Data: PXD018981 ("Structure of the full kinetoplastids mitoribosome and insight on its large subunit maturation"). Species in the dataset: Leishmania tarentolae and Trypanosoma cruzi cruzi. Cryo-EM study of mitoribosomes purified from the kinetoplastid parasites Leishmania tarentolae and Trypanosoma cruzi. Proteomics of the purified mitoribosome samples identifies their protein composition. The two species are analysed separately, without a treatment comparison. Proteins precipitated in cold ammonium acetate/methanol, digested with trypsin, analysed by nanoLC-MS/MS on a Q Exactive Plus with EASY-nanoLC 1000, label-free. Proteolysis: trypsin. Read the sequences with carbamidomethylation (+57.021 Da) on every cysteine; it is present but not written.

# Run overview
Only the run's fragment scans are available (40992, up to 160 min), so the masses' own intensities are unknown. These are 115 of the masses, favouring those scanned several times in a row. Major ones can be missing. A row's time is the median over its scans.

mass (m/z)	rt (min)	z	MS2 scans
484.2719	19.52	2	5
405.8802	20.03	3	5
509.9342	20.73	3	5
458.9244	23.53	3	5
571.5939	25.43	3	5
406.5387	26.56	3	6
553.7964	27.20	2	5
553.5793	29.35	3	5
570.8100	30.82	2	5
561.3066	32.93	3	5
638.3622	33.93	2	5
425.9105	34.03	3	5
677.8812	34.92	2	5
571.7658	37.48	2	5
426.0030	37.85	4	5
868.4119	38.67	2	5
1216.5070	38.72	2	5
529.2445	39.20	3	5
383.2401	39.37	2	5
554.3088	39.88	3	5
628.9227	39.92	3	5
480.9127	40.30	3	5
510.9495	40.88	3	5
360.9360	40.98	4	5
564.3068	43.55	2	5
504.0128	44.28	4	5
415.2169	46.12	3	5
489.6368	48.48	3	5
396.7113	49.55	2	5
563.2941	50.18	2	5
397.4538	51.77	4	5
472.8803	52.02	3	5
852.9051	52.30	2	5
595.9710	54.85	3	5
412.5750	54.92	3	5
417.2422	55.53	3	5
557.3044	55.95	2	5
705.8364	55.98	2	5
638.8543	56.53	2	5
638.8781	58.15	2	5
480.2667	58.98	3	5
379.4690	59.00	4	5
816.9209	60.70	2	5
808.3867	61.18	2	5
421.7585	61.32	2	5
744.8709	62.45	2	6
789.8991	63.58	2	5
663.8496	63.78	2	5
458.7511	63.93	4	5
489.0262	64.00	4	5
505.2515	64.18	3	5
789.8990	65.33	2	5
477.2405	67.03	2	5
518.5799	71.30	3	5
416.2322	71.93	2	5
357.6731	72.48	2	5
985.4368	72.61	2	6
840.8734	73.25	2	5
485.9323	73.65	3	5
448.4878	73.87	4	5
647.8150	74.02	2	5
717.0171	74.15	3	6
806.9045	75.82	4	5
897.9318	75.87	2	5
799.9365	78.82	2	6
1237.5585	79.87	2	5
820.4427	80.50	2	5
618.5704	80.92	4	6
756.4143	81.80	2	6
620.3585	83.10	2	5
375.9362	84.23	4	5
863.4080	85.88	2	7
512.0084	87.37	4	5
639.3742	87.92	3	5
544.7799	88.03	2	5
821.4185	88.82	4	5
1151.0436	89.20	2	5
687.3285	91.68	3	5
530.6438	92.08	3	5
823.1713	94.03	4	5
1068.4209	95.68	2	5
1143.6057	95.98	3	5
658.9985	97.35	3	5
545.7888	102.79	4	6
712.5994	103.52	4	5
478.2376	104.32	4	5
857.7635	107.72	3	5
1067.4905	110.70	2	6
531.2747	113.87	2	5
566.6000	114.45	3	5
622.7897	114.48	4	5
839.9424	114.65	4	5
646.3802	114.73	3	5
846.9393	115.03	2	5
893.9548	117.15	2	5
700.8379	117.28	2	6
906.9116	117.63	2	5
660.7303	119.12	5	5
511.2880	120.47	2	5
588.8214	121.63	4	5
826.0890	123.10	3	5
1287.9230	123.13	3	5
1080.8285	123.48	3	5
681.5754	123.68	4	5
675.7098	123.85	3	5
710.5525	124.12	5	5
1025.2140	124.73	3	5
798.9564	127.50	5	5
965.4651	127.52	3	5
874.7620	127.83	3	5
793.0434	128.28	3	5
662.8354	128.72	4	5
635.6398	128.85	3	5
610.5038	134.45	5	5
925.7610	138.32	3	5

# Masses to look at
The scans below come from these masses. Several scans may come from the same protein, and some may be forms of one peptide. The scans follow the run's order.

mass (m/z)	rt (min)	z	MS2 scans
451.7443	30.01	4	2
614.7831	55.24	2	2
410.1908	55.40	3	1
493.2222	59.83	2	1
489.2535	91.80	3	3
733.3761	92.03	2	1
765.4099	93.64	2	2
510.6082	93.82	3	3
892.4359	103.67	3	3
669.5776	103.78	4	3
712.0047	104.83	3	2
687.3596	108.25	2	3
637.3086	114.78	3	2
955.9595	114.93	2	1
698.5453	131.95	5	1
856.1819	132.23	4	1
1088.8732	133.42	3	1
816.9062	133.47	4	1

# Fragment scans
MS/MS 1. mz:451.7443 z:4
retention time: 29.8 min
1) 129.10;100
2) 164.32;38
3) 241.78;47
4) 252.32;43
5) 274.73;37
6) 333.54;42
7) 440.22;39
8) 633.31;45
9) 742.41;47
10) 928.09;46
ID: KIAKLNIEM[Oxidation]NALCNR
Match confidence: very low, 30%
Other contenders: something else, moderate, 70%
Source protein: Present in the outer mitochondrial membrane proteome 17 (C3747_46g30, A0A2V2WXN7, Trypanosoma cruzi), if the peptide is right
Explained peaks: 633.31 y(5)

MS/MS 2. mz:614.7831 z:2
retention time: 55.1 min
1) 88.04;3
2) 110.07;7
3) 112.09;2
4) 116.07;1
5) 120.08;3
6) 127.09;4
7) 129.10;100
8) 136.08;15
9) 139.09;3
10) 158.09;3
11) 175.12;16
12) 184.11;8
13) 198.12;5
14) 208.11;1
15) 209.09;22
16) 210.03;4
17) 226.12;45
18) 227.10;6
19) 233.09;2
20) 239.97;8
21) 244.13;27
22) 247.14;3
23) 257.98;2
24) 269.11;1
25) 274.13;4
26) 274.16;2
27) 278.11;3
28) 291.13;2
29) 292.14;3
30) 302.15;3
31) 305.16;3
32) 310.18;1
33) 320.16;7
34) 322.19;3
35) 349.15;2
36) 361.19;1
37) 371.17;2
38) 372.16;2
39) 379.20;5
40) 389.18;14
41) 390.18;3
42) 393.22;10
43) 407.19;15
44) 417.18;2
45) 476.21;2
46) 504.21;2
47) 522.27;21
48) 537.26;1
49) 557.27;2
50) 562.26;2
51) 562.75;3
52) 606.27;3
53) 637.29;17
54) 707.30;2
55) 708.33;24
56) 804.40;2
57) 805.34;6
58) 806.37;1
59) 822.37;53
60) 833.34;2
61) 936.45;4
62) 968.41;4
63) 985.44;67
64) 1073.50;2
ID: DKYNADEAFR
Match confidence: very high, 99%
Other contenders: -
Source protein: Uncharacterized protein (LtaPh_3315600, A0A640KQV2)
Explained peaks: 88.04 a(1); 112.09 R-NH3 immonium; 120.08 F immonium; 136.08 Y immonium; 158.09 y(1)-NH3; 175.12 y(1); 226.12 b(2)-H2O; 227.10 b(2)-NH3; 244.13 b(2); 278.11 int(YN); 305.16 y(2)-NH3; 322.19 y(2); 349.15 int(YNA); 379.20 a(3); 389.18 b(3)-H2O; 393.22 y(3); 407.19 b(3); 504.21 b(4)-NH3; 522.27 y(4); 557.27 y(9)²⁺; 606.27 precursor-NH3²⁺; 637.29 y(5); 707.30 b(6); 708.33 y(6); 805.34 y(7)-NH3; 822.37 y(7); 968.41 y(8)-NH3; 985.44 y(8)

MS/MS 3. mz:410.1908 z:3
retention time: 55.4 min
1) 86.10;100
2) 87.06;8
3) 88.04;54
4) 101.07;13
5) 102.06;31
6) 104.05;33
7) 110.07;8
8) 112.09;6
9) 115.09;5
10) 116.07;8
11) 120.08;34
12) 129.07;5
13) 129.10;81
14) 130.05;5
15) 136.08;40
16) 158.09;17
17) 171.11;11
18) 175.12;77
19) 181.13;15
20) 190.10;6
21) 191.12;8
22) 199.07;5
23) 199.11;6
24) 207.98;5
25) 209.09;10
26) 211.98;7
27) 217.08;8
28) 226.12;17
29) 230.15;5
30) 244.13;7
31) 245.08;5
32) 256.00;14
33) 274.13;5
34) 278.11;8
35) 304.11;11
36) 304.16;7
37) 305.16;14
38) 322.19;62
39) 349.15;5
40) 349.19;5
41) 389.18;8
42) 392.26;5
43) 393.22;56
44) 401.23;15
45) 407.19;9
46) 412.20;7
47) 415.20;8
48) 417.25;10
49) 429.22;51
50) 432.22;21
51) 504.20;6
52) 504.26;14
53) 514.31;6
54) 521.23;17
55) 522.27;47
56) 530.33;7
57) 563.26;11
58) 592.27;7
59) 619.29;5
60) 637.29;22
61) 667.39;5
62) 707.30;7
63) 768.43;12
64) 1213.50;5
Same neutral mass as scan 2, in a different charge state and at about the same time. Recurring here: scan 2's b(2), b(3), b(6), y(1), y(2), y(3), y(4) and y(5).
ID: DKYNADEAFR
Match confidence: very high, 99%
Other contenders: -
Source protein: Uncharacterized protein (LtaPh_3315600, A0A640KQV2)
Explained peaks: 87.06 N immonium; 88.04 a(1); 102.06 E immonium; 112.09 R-NH3 immonium; 120.08 F immonium; 136.08 Y immonium; 158.09 y(1)-NH3; 175.12 y(1); 217.08 int(DE-CO); 226.12 b(2)-H2O; 244.13 b(2); 245.08 int(DE); 278.11 int(YN); 305.16 y(2)-NH3; 322.19 y(2); 349.15 int(YNA); 389.18 b(3)-H2O; 393.22 y(3); 407.19 b(3); 504.26 y(4)-H2O; 521.23 b(4); 522.27 y(4); 592.27 b(5); 619.29 y(5)-H2O; 637.29 y(5); 707.30 b(6)
Likely interfering peptide: RSQGLPTKTHLLER (4+), giving 304.16 y(2); 417.25 y(3); 429.22 b(4); 530.33 y(4); 667.39 y(5)

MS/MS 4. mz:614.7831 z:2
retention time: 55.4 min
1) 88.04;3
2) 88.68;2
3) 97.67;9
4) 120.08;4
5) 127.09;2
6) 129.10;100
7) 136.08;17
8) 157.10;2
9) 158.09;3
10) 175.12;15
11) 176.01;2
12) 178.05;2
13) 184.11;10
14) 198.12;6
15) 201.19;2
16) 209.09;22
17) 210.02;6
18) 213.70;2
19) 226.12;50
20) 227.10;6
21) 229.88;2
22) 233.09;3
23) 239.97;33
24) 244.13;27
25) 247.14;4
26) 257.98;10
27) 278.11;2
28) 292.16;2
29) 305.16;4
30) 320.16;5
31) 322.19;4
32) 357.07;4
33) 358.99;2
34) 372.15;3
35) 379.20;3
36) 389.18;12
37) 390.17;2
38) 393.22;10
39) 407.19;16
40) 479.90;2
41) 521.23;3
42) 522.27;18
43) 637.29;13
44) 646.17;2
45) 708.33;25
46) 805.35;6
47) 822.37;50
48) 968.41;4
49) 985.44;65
The same precursor as scan 2 and at about the same time. Recurring here: that scan's y(1), y(2), y(3), y(4), y(5), y(6), y(7) and y(8).
ID: DKYNADEAFR
Match confidence: very high, 99%
Other contenders: -
Source protein: Uncharacterized protein (LtaPh_3315600, A0A640KQV2)
Explained peaks: 88.04 a(1); 120.08 F immonium; 136.08 Y immonium; 158.09 y(1)-NH3; 175.12 y(1); 226.12 b(2)-H2O; 227.10 b(2)-NH3; 244.13 b(2); 278.11 int(YN); 292.16 int(KY); 305.16 y(2)-NH3; 322.19 y(2); 379.20 a(3); 389.18 b(3)-H2O; 393.22 y(3); 407.19 b(3); 521.23 b(4); 522.27 y(4); 637.29 y(5); 708.33 y(6); 805.35 y(7)-NH3; 822.37 y(7); 968.41 y(8)-NH3; 985.44 y(8)

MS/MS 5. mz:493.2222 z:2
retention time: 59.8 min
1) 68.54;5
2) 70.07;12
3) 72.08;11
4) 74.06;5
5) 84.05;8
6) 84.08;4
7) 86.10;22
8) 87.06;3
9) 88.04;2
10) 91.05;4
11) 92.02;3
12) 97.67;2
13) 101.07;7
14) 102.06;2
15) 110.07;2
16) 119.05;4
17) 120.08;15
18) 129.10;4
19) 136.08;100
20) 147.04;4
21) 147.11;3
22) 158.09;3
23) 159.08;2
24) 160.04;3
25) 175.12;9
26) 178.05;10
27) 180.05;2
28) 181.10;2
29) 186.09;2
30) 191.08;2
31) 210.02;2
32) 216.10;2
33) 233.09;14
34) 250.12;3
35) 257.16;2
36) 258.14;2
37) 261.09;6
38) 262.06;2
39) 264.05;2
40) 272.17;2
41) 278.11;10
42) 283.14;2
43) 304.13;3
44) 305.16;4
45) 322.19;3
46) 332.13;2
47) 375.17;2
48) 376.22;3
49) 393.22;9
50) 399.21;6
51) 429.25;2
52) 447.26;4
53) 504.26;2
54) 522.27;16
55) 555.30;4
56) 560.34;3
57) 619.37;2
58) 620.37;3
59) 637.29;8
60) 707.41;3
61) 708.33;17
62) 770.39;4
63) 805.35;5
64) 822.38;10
Compared with scan 3, the neutral mass is about 243.12 Da lighter. The peaks in common include that scan's y(1), y(2), y(3), y(4) and y(5). Moved by the same mass: that scan's b(4) to 278.11 (b(2) here).
ID: YNADEAFR
Match confidence: very high, 99%
Other contenders: -
Source protein: Uncharacterized protein (LtaPh_3315600, A0A640KQV2)
Explained peaks: 84.05 E-H2O immonium; 87.06 N immonium; 88.04 D immonium; 102.06 E immonium; 120.08 F immonium; 136.08 Y immonium; 158.09 y(1)-NH3; 175.12 y(1); 186.09 int(NA); 250.12 a(2); 261.09 b(2)-NH3; 278.11 b(2); 305.16 y(2)-NH3; 322.19 y(2); 332.13 b(3)-NH3; 393.22 y(3); 504.26 y(4)-H2O; 522.27 y(4); 637.29 y(5); 708.33 y(6); 805.35 y(7)-NH3; 822.38 y(7)

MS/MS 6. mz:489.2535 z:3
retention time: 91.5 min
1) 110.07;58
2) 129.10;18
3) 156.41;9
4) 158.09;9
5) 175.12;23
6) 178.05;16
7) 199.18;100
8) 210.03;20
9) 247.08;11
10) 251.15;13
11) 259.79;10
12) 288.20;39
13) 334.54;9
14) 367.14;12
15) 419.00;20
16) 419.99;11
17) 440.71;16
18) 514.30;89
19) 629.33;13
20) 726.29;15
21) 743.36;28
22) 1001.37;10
ID: LIMDLHNDPELR
Match confidence: very high, 99%
Other contenders: -
Source protein: Uncharacterized protein (LtaPh_3315600, A0A640KQV2)
Explained peaks: 110.07 H immonium; 158.09 y(1)-NH3; 175.12 y(1); 199.18 a(2); 247.08 int(MD); 251.15 int(LH); 288.20 y(2); 367.14 int(HND); 440.71 y(7)²⁺; 514.30 y(4); 629.33 y(5); 743.36 y(6)

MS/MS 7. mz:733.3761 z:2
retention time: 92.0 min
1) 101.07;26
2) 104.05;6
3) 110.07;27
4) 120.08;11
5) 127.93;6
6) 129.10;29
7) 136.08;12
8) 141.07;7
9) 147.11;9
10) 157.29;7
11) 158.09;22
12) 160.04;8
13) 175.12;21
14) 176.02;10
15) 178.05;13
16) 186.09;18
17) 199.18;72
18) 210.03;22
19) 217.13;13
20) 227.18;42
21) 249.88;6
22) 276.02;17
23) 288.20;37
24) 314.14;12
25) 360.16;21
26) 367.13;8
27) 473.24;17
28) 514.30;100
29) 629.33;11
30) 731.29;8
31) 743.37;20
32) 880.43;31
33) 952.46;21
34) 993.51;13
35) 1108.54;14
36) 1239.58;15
The same neutral mass as scan 6, in a different charge state. Shared peaks include scan 6's y(1), y(2), y(4), y(5) and y(6).
ID: LIMDLHNDPELR
Match confidence: very high, 99%
Other contenders: -
Source protein: Uncharacterized protein (LtaPh_3315600, A0A640KQV2)
Explained peaks: 104.05 M immonium; 110.07 H immonium; 158.09 y(1)-NH3; 175.12 y(1); 199.18 a(2); 227.18 b(2); 288.20 y(2); 360.16 int(IMD); 367.13 int(HND); 473.24 b(4); 514.30 y(4); 629.33 y(5); 743.37 y(6); 880.43 y(7); 952.46 b(8); 993.51 y(8); 1108.54 y(9); 1239.58 y(10)

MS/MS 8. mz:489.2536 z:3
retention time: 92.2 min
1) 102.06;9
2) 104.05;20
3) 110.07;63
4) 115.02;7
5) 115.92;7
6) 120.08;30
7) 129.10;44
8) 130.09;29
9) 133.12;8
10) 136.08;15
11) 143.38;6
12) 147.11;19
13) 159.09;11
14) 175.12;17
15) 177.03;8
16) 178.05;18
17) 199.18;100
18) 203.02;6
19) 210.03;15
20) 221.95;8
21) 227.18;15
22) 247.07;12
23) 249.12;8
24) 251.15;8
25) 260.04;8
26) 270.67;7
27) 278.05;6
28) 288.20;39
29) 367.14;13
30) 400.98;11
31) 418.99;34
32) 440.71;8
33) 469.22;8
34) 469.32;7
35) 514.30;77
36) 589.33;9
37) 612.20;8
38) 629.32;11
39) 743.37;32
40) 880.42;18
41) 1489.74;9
Same precursor as scan 6. Shared peaks include scan 6's y(1), y(2), y(4), y(5), y(6) and y(7)²⁺.
ID: LIMDLHNDPELR
Match confidence: very high, 99%
Other contenders: -
Source protein: Uncharacterized protein (LtaPh_3315600, A0A640KQV2)
Explained peaks: 102.06 E immonium; 104.05 M immonium; 110.07 H immonium; 175.12 y(1); 199.18 a(2); 227.18 b(2); 247.07 int(MD); 251.15 int(LH); 288.20 y(2); 367.14 int(HND); 440.71 y(7)²⁺; 514.30 y(4); 629.32 y(5); 743.37 y(6); 880.42 y(7)

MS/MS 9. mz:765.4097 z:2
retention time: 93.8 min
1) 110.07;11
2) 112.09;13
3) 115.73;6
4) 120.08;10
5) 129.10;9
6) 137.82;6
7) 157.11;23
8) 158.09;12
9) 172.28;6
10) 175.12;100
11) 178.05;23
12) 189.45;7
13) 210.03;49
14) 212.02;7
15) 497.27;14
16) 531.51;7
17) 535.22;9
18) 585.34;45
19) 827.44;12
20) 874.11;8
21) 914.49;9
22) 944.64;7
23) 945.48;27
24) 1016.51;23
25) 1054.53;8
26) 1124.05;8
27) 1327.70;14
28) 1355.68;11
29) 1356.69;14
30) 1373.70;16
ID: RGMGTLSIEAPLER
Match confidence: high, 90%
Other contenders: -
Source protein: Uncharacterized protein (LtaPh_3315600, A0A640KQV2)
Explained peaks: 112.09 R-NH3 immonium; 157.11 y(1)-H2O; 158.09 y(1)-NH3; 175.12 y(1); 497.27 y(4)-NH3; 585.34 y(5); 914.49 y(8); 945.48 b(9); 1016.51 b(10); 1327.70 a(13); 1355.68 b(13); 1356.69 y(13)-NH3; 1373.70 y(13)

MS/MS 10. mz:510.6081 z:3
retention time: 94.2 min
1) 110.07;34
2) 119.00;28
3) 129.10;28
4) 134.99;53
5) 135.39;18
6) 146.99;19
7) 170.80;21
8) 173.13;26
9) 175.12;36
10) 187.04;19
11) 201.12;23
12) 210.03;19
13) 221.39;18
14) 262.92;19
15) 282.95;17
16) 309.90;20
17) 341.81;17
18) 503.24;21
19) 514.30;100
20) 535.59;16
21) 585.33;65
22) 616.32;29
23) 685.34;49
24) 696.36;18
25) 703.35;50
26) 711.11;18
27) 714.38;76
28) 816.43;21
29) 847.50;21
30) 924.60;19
ID: RGMGTLSIEAPLER
Match confidence: very high, 99%
Other contenders: -
Source protein: Uncharacterized protein (LtaPh_3315600, A0A640KQV2)
Explained peaks: 173.13 int(LS-CO); 175.12 y(1); 201.12 int(LS); 503.24 b(5); 514.30 y(4); 585.33 y(5); 616.32 b(6); 685.34 b(7)-H2O; 696.36 y(6)-H2O; 703.35 b(7); 714.38 y(6); 816.43 b(8)

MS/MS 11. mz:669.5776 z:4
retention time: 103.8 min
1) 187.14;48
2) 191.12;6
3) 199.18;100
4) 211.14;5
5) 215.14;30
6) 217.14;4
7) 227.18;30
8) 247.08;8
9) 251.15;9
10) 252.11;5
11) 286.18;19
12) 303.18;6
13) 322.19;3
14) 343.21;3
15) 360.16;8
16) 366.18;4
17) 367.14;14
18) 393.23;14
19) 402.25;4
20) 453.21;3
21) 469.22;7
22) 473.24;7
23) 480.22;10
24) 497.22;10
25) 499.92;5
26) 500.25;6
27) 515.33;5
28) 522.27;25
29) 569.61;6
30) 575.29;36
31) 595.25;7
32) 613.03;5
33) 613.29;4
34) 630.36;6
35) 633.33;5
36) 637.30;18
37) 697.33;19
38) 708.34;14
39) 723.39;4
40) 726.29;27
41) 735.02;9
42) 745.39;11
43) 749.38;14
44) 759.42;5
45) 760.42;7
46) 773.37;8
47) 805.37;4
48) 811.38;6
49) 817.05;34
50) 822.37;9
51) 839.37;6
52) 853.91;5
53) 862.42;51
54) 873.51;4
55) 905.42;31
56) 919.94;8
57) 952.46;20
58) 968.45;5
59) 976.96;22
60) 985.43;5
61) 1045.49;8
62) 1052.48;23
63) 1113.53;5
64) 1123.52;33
Compared with scan 7, the neutral mass is about 1209.54 Da heavier. Shared peaks include scan 7's b(2), b(4) and b(8).
ID: LIMDLHNDPELRDKYNADEAFR
Match confidence: very high, 99%
Other contenders: -
Source protein: Uncharacterized protein (LtaPh_3315600, A0A640KQV2)
Explained peaks: 199.18 a(2); 227.18 b(2); 247.08 int(MD); 251.15 int(LH); 252.11 int(HN); 322.19 y(2); 360.16 int(IMD); 366.18 int(DLH); 367.14 int(HND); 393.23 y(3); 473.24 b(4); 480.22 int(DLHN); 497.22 int(MDLH); 499.92 y(12)³⁺; 500.25 y(12)³⁺ iso1; 522.27 y(4); 575.29 y(14)³⁺; 613.03 y(20)⁴⁺; 613.29 y(20)⁴⁺ iso1; 637.30 y(5); 697.33 y(17)³⁺; 708.34 y(6); 723.39 b(6); 735.02 y(18)³⁺; 749.38 y(12)²⁺; 773.37 y(19)³⁺; 817.05 y(20)³⁺; 822.37 y(7); 853.91 y(14)-NH3²⁺; 862.42 y(14)²⁺; 919.94 y(15)²⁺; 952.46 b(8); 968.45 y(16)-NH3²⁺; 976.96 y(16)²⁺; 985.43 y(8); 1045.49 y(17)²⁺; 1113.53 y(9)

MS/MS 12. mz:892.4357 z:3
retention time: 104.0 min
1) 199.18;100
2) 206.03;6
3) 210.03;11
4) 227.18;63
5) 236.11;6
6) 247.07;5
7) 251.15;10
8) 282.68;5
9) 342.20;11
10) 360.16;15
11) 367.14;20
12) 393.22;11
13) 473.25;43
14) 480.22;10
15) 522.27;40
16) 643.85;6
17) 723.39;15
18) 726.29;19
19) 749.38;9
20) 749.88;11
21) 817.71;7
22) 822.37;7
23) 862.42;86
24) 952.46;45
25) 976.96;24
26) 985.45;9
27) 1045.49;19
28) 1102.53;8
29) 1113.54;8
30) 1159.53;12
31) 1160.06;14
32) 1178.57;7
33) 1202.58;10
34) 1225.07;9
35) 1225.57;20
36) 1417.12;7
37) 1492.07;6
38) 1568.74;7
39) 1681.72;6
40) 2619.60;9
The same neutral mass as scan 11, at another charge and at about the same time. Recurring here: that scan's y(4), y(7), y(8), y(9), y(12)²⁺, y(14)²⁺, y(16)²⁺ and y(17)²⁺.
ID: LIMDLHNDPELRDKYNADEAFR
Match confidence: very high, 99%
Other contenders: -
Source protein: Uncharacterized protein (LtaPh_3315600, A0A640KQV2)
Explained peaks: 199.18 a(2); 227.18 b(2); 247.07 int(MD); 251.15 int(LH); 360.16 int(IMD); 367.14 int(HND); 393.22 y(3); 473.25 b(4); 480.22 int(DLHN); 522.27 y(4); 723.39 b(6); 749.38 y(12)²⁺; 749.88 y(12)²⁺ iso1; 822.37 y(7); 862.42 y(14)²⁺; 952.46 b(8); 976.96 y(16)²⁺; 985.45 y(8); 1045.49 y(17)²⁺; 1113.54 y(9); 1159.53 y(19)²⁺; 1178.57 b(10); 1225.07 y(20)²⁺; 1225.57 y(20)²⁺ iso1

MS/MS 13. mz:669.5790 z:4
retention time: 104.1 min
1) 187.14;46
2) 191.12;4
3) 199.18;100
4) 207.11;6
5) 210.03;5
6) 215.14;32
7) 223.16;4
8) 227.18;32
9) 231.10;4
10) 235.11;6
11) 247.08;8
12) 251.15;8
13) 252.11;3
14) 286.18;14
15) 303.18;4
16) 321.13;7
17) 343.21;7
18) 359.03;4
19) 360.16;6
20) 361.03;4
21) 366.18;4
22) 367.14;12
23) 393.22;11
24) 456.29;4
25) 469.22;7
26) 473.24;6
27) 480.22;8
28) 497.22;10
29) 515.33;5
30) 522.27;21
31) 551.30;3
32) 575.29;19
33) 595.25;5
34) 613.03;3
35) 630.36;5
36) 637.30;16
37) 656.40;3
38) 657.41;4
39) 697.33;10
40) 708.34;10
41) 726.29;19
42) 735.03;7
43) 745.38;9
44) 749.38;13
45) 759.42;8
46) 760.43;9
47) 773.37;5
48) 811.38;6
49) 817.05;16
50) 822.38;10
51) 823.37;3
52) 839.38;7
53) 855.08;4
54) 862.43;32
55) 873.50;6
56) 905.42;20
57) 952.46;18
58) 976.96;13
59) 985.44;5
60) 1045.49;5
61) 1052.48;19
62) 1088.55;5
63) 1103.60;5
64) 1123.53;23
Same neutral mass as scan 12, in a different charge state and at about the same time. The peaks in common include scan 12's y(3), y(4), y(7), y(8), y(12)²⁺, y(14)²⁺, y(16)²⁺ and y(17)²⁺.
ID: LIMDLHNDPELRDKYNADEAFR
Match confidence: very high, 99%
Other contenders: -
Source protein: Uncharacterized protein (LtaPh_3315600, A0A640KQV2)
Explained peaks: 199.18 a(2); 223.16 int(LH-CO); 227.18 b(2); 247.08 int(MD); 251.15 int(LH); 252.11 int(HN); 360.16 int(IMD); 366.18 int(DLH); 367.14 int(HND); 393.22 y(3); 473.24 b(4); 480.22 int(DLHN); 497.22 int(MDLH); 522.27 y(4); 575.29 y(14)³⁺; 613.03 y(20)⁴⁺; 637.30 y(5); 697.33 y(17)³⁺; 708.34 y(6); 735.03 y(18)³⁺; 749.38 y(12)²⁺; 773.37 y(19)³⁺; 817.05 y(20)³⁺; 822.38 y(7); 862.43 y(14)²⁺; 952.46 b(8); 976.96 y(16)²⁺; 985.44 y(8); 1045.49 y(17)²⁺

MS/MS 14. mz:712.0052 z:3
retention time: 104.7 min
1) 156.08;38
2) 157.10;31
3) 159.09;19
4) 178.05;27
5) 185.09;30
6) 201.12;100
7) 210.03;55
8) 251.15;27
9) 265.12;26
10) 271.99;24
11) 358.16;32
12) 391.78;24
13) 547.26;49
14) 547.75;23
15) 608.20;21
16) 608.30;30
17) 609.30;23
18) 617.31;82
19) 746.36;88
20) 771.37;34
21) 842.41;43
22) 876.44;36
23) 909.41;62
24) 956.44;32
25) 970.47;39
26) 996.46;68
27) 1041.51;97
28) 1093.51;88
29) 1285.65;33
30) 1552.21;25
ID: DLELHYAQAPSYEAFRSH
Match confidence: very high, 99%
Other contenders: -
Source protein: Uncharacterized protein (LtaPh_3315600, A0A640KQV2)
Explained peaks: 156.08 y(1); 157.10 int(PS-CO); 185.09 int(PS); 201.12 a(2); 251.15 int(LH); 358.16 b(3); 547.26 y(9)²⁺; 608.30 b(5); 617.31 y(5); 746.36 y(6); 771.37 b(6); 842.41 b(7); 909.41 y(7); 970.47 b(8); 996.46 y(8); 1041.51 b(9); 1093.51 y(9)

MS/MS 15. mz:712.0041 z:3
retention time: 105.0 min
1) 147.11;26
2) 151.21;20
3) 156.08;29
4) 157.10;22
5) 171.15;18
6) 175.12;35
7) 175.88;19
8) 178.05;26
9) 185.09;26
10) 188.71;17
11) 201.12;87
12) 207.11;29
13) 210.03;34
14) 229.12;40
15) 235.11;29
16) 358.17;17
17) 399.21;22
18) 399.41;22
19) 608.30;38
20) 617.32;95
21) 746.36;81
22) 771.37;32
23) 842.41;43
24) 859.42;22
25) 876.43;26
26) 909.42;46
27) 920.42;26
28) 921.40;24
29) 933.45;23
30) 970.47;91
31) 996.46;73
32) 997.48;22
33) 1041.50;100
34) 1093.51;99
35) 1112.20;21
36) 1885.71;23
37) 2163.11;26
Same precursor as scan 14 and at about the same time. Recurring here: that scan's b(8), b(9), y(1), y(5), y(6), y(7), y(8) and y(9).
ID: DLELHYAQAPSYEAFRSH
Match confidence: very high, 99%
Other contenders: -
Source protein: Uncharacterized protein (LtaPh_3315600, A0A640KQV2)
Explained peaks: 156.08 y(1); 157.10 int(PS-CO); 185.09 int(PS); 201.12 a(2); 207.11 int(YA-CO); 229.12 b(2); 235.11 int(YA); 358.17 b(3); 399.21 y(3); 608.30 b(5); 617.32 y(5); 746.36 y(6); 771.37 b(6); 842.41 b(7); 909.42 y(7); 970.47 b(8); 996.46 y(8); 1041.50 b(9); 1093.51 y(9)

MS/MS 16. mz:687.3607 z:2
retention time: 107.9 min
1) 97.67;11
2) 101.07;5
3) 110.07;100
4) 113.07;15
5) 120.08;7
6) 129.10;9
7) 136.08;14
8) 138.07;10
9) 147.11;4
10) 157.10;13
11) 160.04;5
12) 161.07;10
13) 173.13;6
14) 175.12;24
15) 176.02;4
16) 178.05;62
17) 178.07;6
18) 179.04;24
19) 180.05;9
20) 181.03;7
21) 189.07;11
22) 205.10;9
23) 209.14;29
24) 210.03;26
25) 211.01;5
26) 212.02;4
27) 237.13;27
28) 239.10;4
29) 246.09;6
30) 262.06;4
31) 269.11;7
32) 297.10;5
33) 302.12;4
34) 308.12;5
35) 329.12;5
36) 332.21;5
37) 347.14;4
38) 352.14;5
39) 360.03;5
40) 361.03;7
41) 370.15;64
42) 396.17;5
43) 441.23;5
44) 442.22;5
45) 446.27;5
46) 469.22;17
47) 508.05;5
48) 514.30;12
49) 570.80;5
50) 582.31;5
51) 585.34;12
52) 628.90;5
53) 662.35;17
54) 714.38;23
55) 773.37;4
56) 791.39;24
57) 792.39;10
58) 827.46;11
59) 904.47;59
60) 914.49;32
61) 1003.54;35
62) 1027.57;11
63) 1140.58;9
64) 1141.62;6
Compared with scan 10, the neutral mass is about 156.10 Da lighter. Recurring here: that scan's y(1), y(4), y(5) and y(6). Moved by the same mass: scan 10's b(5) to 347.14 (b(4) here).
ID: GMGTLSIEAPLER
Match confidence: very high, 99%
Other contenders: -
Source protein: Uncharacterized protein (LtaPh_3315600, A0A640KQV2)
Explained peaks: 161.07 a(2); 175.12 y(1); 189.07 b(2); 246.09 b(3); 329.12 b(4)-H2O; 347.14 b(4); 442.22 b(5)-H2O; 514.30 y(4); 585.34 y(5); 714.38 y(6); 827.46 y(7); 914.49 y(8); 1027.57 y(9)

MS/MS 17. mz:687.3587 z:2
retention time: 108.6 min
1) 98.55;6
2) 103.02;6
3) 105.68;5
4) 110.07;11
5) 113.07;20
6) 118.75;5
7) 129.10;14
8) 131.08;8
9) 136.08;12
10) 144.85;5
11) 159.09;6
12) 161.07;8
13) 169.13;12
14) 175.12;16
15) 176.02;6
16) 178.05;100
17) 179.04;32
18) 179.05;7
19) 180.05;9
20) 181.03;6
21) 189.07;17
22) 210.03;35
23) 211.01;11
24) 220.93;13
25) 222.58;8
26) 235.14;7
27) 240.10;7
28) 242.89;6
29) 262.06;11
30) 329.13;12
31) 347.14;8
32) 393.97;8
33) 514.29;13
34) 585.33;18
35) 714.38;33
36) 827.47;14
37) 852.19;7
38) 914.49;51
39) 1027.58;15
Same precursor as scan 16. The peaks in common include that scan's b(4), y(1), y(4), y(5), y(6), y(7), y(8) and y(9).
ID: GMGTLSIEAPLER
Match confidence: very high, 99%
Other contenders: -
Source protein: Uncharacterized protein (LtaPh_3315600, A0A640KQV2)
Explained peaks: 161.07 a(2); 175.12 y(1); 189.07 b(2); 329.13 b(4)-H2O; 347.14 b(4); 514.29 y(4); 585.33 y(5); 714.38 y(6); 827.47 y(7); 914.49 y(8); 1027.58 y(9)

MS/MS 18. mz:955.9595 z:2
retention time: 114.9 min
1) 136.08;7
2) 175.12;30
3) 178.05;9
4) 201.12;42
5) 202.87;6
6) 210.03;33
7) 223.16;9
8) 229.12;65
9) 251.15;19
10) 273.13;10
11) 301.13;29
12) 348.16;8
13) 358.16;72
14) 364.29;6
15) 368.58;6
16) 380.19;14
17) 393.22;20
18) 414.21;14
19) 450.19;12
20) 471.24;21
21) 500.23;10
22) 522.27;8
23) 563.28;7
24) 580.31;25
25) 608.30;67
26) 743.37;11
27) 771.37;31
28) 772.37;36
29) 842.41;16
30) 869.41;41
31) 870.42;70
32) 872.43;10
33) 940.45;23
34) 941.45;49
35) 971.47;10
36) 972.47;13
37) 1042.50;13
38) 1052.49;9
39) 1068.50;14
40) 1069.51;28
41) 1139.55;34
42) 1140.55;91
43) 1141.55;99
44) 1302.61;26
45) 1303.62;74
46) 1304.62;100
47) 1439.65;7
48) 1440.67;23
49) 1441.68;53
ID: DLELHYAQAPSYEAFR with an M+1 precursor
Match confidence: very high, 99%
Other contenders: -
Source protein: Uncharacterized protein (LtaPh_3315600, A0A640KQV2)
Explained peaks: 136.08 Y immonium; 175.12 y(1); 201.12 a(2); 229.12 b(2); 348.16 int(PSY); 358.16 b(3); 380.19 int(ELH); 393.22 y(3); 414.21 int(LHY); 471.24 b(4); 500.23 int(HYAQ); 522.27 y(4); 580.31 a(5); 608.30 b(5); 743.37 a(6); 771.37 b(6); 772.37 y(6); 842.41 b(7); 869.41 y(7); 870.42 y(7) iso1; 940.45 y(8); 941.45 y(8) iso1; 1068.50 y(9); 1069.51 y(9) iso1; 1139.55 y(10); 1140.55 y(10) iso1; 1141.55 y(10) iso2; 1302.61 y(11); 1303.62 y(11) iso1; 1304.62 y(11) iso2; 1439.65 y(12)

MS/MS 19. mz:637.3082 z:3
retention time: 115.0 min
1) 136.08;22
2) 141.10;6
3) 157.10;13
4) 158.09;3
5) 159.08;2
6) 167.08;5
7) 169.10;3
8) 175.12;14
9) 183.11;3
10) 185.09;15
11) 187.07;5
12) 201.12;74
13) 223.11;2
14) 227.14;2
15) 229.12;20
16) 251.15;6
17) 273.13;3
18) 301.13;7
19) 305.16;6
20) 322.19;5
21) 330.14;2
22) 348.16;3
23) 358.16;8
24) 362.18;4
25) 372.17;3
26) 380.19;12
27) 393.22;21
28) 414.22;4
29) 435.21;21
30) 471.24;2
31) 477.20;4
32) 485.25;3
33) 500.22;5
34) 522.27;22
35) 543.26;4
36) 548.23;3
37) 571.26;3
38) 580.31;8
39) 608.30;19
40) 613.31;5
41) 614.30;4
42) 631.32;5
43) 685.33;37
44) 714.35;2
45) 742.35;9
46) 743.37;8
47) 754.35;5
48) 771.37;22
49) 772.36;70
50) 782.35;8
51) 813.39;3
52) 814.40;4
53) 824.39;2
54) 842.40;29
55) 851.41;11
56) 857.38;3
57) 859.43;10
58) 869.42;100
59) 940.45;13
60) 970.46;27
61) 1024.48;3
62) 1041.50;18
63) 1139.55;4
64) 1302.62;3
Relative to scan 15, this peptide measures about 224.09 Da lighter. The peaks in common include that scan's b(2), b(3), b(5), b(6), b(7), b(8) and b(9). Moved by the same mass: scan 15's y(3) to 175.12 (y(1) here), y(5) to 393.22 (y(3) here), y(6) to 522.27 (y(4) here), y(7) to 685.33 (y(5) here), y(8) to 772.36 (y(6) here).
ID: DLELHYAQAPSYEAFR
Match confidence: very high, 99%
Other contenders: -
Source protein: Uncharacterized protein (LtaPh_3315600, A0A640KQV2)
Explained peaks: 136.08 Y immonium; 141.10 int(AP-CO); 157.10 int(PS-CO); 158.09 y(1)-NH3; 167.08 int(PS-H2O); 169.10 int(AP); 175.12 y(1); 185.09 int(PS); 201.12 a(2); 229.12 b(2); 251.15 int(LH); 273.13 int(HY-CO); 301.13 int(HY); 305.16 y(2)-NH3; 322.19 y(2); 330.14 int(PSY-H2O); 348.16 int(PSY); 358.16 b(3); 362.18 int(ELH-H2O); 372.17 int(HYA); 380.19 int(ELH); 393.22 y(3); 414.22 int(LHY); 435.21 y(7)²⁺; 471.24 b(4); 477.20 int(PSYE); 485.25 int(LHYA); 500.22 int(HYAQ); 522.27 y(4); 543.26 int(ELHY); 548.23 int(PSYEA); 580.31 a(5); 608.30 b(5); 685.33 y(5); 743.37 a(6); 754.35 y(6)-H2O; 771.37 b(6); 772.36 y(6); 824.39 b(7)-H2O; 842.40 b(7); 851.41 y(7)-H2O; 869.42 y(7); 940.45 y(8); 970.46 b(8); 1024.48 b(9)-NH3; 1041.50 b(9); 1139.55 y(10); 1302.62 y(11)

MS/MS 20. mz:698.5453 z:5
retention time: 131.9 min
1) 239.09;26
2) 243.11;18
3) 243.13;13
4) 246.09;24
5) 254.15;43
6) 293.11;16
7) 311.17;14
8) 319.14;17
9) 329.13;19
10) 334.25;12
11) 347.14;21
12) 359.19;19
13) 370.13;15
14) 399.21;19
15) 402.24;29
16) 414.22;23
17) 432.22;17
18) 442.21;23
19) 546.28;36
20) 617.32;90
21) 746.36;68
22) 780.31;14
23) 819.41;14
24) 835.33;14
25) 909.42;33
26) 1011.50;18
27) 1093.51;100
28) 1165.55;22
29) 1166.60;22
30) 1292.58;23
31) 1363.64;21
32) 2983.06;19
Against scan 14, the neutral mass is about 1354.70 Da heavier. Recurring here: scan 14's y(5), y(6), y(7) and y(9).
ID: GMGTLSIEAPLERDLELHYAQAPSYEAFRSH
Match confidence: high, 90%
Other contenders: -
Source protein: Uncharacterized protein (LtaPh_3315600, A0A640KQV2)
Explained peaks: 243.11 y(2); 243.13 int(IE); 246.09 b(3); 293.11 int(YE); 319.14 a(4); 329.13 b(4)-H2O; 347.14 b(4); 359.19 int(GTLS); 399.21 y(3); 442.21 b(5)-H2O; 546.28 y(4); 617.32 y(5); 746.36 y(6); 909.42 y(7); 1093.51 y(9); 1292.58 y(11); 1363.64 y(12)

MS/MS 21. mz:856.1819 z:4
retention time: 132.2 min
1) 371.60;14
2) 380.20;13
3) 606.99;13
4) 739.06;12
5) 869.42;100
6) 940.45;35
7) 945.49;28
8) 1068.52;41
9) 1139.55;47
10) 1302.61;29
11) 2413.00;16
ID: RGMGTLSIEAPLERDLELHYAQAPSYEAFR with an M+1 precursor
Match confidence: low, 60%
Other contenders: something else, low, 40%
Source protein: Uncharacterized protein (LtaPh_3315600, A0A640KQV2), if the peptide is right
Explained peaks: 380.20 int(ELH); 869.42 y(7); 940.45 y(8); 945.49 b(9); 1068.52 y(9); 1139.55 y(10); 1302.61 y(11)

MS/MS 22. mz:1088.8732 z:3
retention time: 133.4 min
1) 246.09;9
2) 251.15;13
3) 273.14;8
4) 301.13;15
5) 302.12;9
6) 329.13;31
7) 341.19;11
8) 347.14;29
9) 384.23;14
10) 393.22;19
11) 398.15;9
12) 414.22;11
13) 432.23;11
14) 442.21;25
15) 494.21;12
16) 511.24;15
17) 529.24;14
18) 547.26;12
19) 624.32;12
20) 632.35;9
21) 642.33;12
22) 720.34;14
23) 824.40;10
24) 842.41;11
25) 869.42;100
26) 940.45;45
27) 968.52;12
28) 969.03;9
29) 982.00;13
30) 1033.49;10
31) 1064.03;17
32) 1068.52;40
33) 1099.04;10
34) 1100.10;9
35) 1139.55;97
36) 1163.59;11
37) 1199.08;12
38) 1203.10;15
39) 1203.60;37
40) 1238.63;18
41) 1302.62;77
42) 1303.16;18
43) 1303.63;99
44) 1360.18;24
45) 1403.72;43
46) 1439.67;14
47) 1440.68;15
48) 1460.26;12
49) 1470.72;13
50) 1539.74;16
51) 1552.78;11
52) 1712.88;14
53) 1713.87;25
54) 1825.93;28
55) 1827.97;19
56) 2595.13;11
Against scan 20, the neutral mass is about 224.09 Da lighter. Shared peaks include scan 20's b(3) and b(4). Moved by the same mass: that scan's y(5) to 393.22 (y(3) here), y(9) to 869.42 (y(7) here), y(12) to 1139.55 (y(10) here).
ID: GMGTLSIEAPLERDLELHYAQAPSYEAFR
Match confidence: very high, 99%
Other contenders: -
Source protein: Uncharacterized protein (LtaPh_3315600, A0A640KQV2)
Explained peaks: 246.09 b(3); 251.15 int(LH); 273.14 int(HY-CO); 301.13 int(HY); 329.13 b(4)-H2O; 347.14 b(4); 393.22 y(3); 414.22 int(LHY); 442.21 b(5)-H2O; 529.24 b(6)-H2O; 547.26 b(6); 642.33 b(7)-H2O; 720.34 y(12)²⁺; 842.41 b(9)-H2O; 869.42 y(7); 940.45 y(8); 982.00 b(18)²⁺; 1033.49 y(17)²⁺; 1068.52 y(9); 1099.04 b(20)²⁺; 1139.55 y(10); 1203.10 y(20)²⁺; 1203.60 y(20)²⁺ iso1; 1238.63 y(21)²⁺; 1302.62 y(11); 1303.16 y(22)²⁺; 1303.63 y(11) iso1; 1439.67 y(12); 1440.68 y(12) iso1; 1470.72 b(14); 1552.78 y(13); 1712.88 b(16); 1713.87 b(16) iso1; 1825.93 b(17)

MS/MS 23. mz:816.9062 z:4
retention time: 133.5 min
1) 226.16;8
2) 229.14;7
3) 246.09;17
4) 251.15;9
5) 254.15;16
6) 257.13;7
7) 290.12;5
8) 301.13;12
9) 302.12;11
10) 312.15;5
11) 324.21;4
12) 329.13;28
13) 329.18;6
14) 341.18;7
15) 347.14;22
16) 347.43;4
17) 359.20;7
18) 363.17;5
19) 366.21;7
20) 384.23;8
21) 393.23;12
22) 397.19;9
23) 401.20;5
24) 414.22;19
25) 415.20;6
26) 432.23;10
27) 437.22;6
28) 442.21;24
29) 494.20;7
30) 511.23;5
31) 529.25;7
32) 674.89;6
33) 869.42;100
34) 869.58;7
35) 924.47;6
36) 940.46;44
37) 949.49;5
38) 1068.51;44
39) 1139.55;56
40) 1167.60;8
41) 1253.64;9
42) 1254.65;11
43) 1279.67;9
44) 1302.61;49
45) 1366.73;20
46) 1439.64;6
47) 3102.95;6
The same neutral mass as scan 22, in a different charge state and at about the same time. Recurring here: scan 22's b(3), b(4), y(3), y(7), y(8), y(9), y(10) and y(11).
ID: GMGTLSIEAPLERDLELHYAQAPSYEAFR
Match confidence: high, 90%
Other contenders: -
Source protein: Uncharacterized protein (LtaPh_3315600, A0A640KQV2)
Explained peaks: 246.09 b(3); 251.15 int(LH); 290.12 int(MGT); 301.13 int(HY); 329.13 b(4)-H2O; 347.14 b(4); 363.17 int(YAQ); 393.23 y(3); 401.20 int(SIEA); 414.22 int(LHY); 442.21 b(5)-H2O; 529.25 b(6)-H2O; 869.42 y(7); 940.46 y(8); 1068.51 y(9); 1139.55 y(10); 1302.61 y(11)

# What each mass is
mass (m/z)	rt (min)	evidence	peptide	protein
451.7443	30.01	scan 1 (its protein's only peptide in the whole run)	KIAKLNIEM[Oxidation]NALCNR (only a guess)	Present in the outer mitochondrial membrane proteome 17 (A0A2V2WXN7), if the peptide is right (rests on one peptide)
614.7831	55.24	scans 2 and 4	DKYNADEAFR	Uncharacterized protein (A0A640KQV2)
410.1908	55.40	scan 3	DKYNADEAFR	Uncharacterized protein (A0A640KQV2)
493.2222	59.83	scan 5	YNADEAFR	Uncharacterized protein (A0A640KQV2)
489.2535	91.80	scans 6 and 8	LIMDLHNDPELR	Uncharacterized protein (A0A640KQV2)
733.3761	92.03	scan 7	LIMDLHNDPELR	Uncharacterized protein (A0A640KQV2)
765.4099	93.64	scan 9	RGMGTLSIEAPLER	Uncharacterized protein (A0A640KQV2)
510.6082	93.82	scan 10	RGMGTLSIEAPLER	Uncharacterized protein (A0A640KQV2)
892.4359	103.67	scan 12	LIMDLHNDPELRDKYNADEAFR	Uncharacterized protein (A0A640KQV2)
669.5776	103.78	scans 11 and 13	LIMDLHNDPELRDKYNADEAFR	Uncharacterized protein (A0A640KQV2)
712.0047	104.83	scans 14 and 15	DLELHYAQAPSYEAFRSH	Uncharacterized protein (A0A640KQV2)
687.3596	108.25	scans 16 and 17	GMGTLSIEAPLER	Uncharacterized protein (A0A640KQV2)
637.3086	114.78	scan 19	DLELHYAQAPSYEAFR	Uncharacterized protein (A0A640KQV2)
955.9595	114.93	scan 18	DLELHYAQAPSYEAFR with an M+1 precursor	Uncharacterized protein (A0A640KQV2)
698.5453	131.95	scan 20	GMGTLSIEAPLERDLELHYAQAPSYEAFRSH	Uncharacterized protein (A0A640KQV2)
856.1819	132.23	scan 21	RGMGTLSIEAPLERDLELHYAQAPSYEAFR with an M+1 precursor (uncertain)	Uncharacterized protein (A0A640KQV2), if the peptide is right
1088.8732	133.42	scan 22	GMGTLSIEAPLERDLELHYAQAPSYEAFR	Uncharacterized protein (A0A640KQV2)
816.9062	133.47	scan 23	GMGTLSIEAPLERDLELHYAQAPSYEAFR	Uncharacterized protein (A0A640KQV2)

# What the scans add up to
- Scans 2, 3, 4, 5, 6, 7, 8, 9, 10, 11, 12, 13, 14, 15, 16, 17, 18, 19, 20, 22 and 23: 10 peptides of Uncharacterized protein (LtaPh_3315600, A0A640KQV2). These scans cover residues 234-255 and 262-293 of its 293 residues. Scan 21 may belong here too.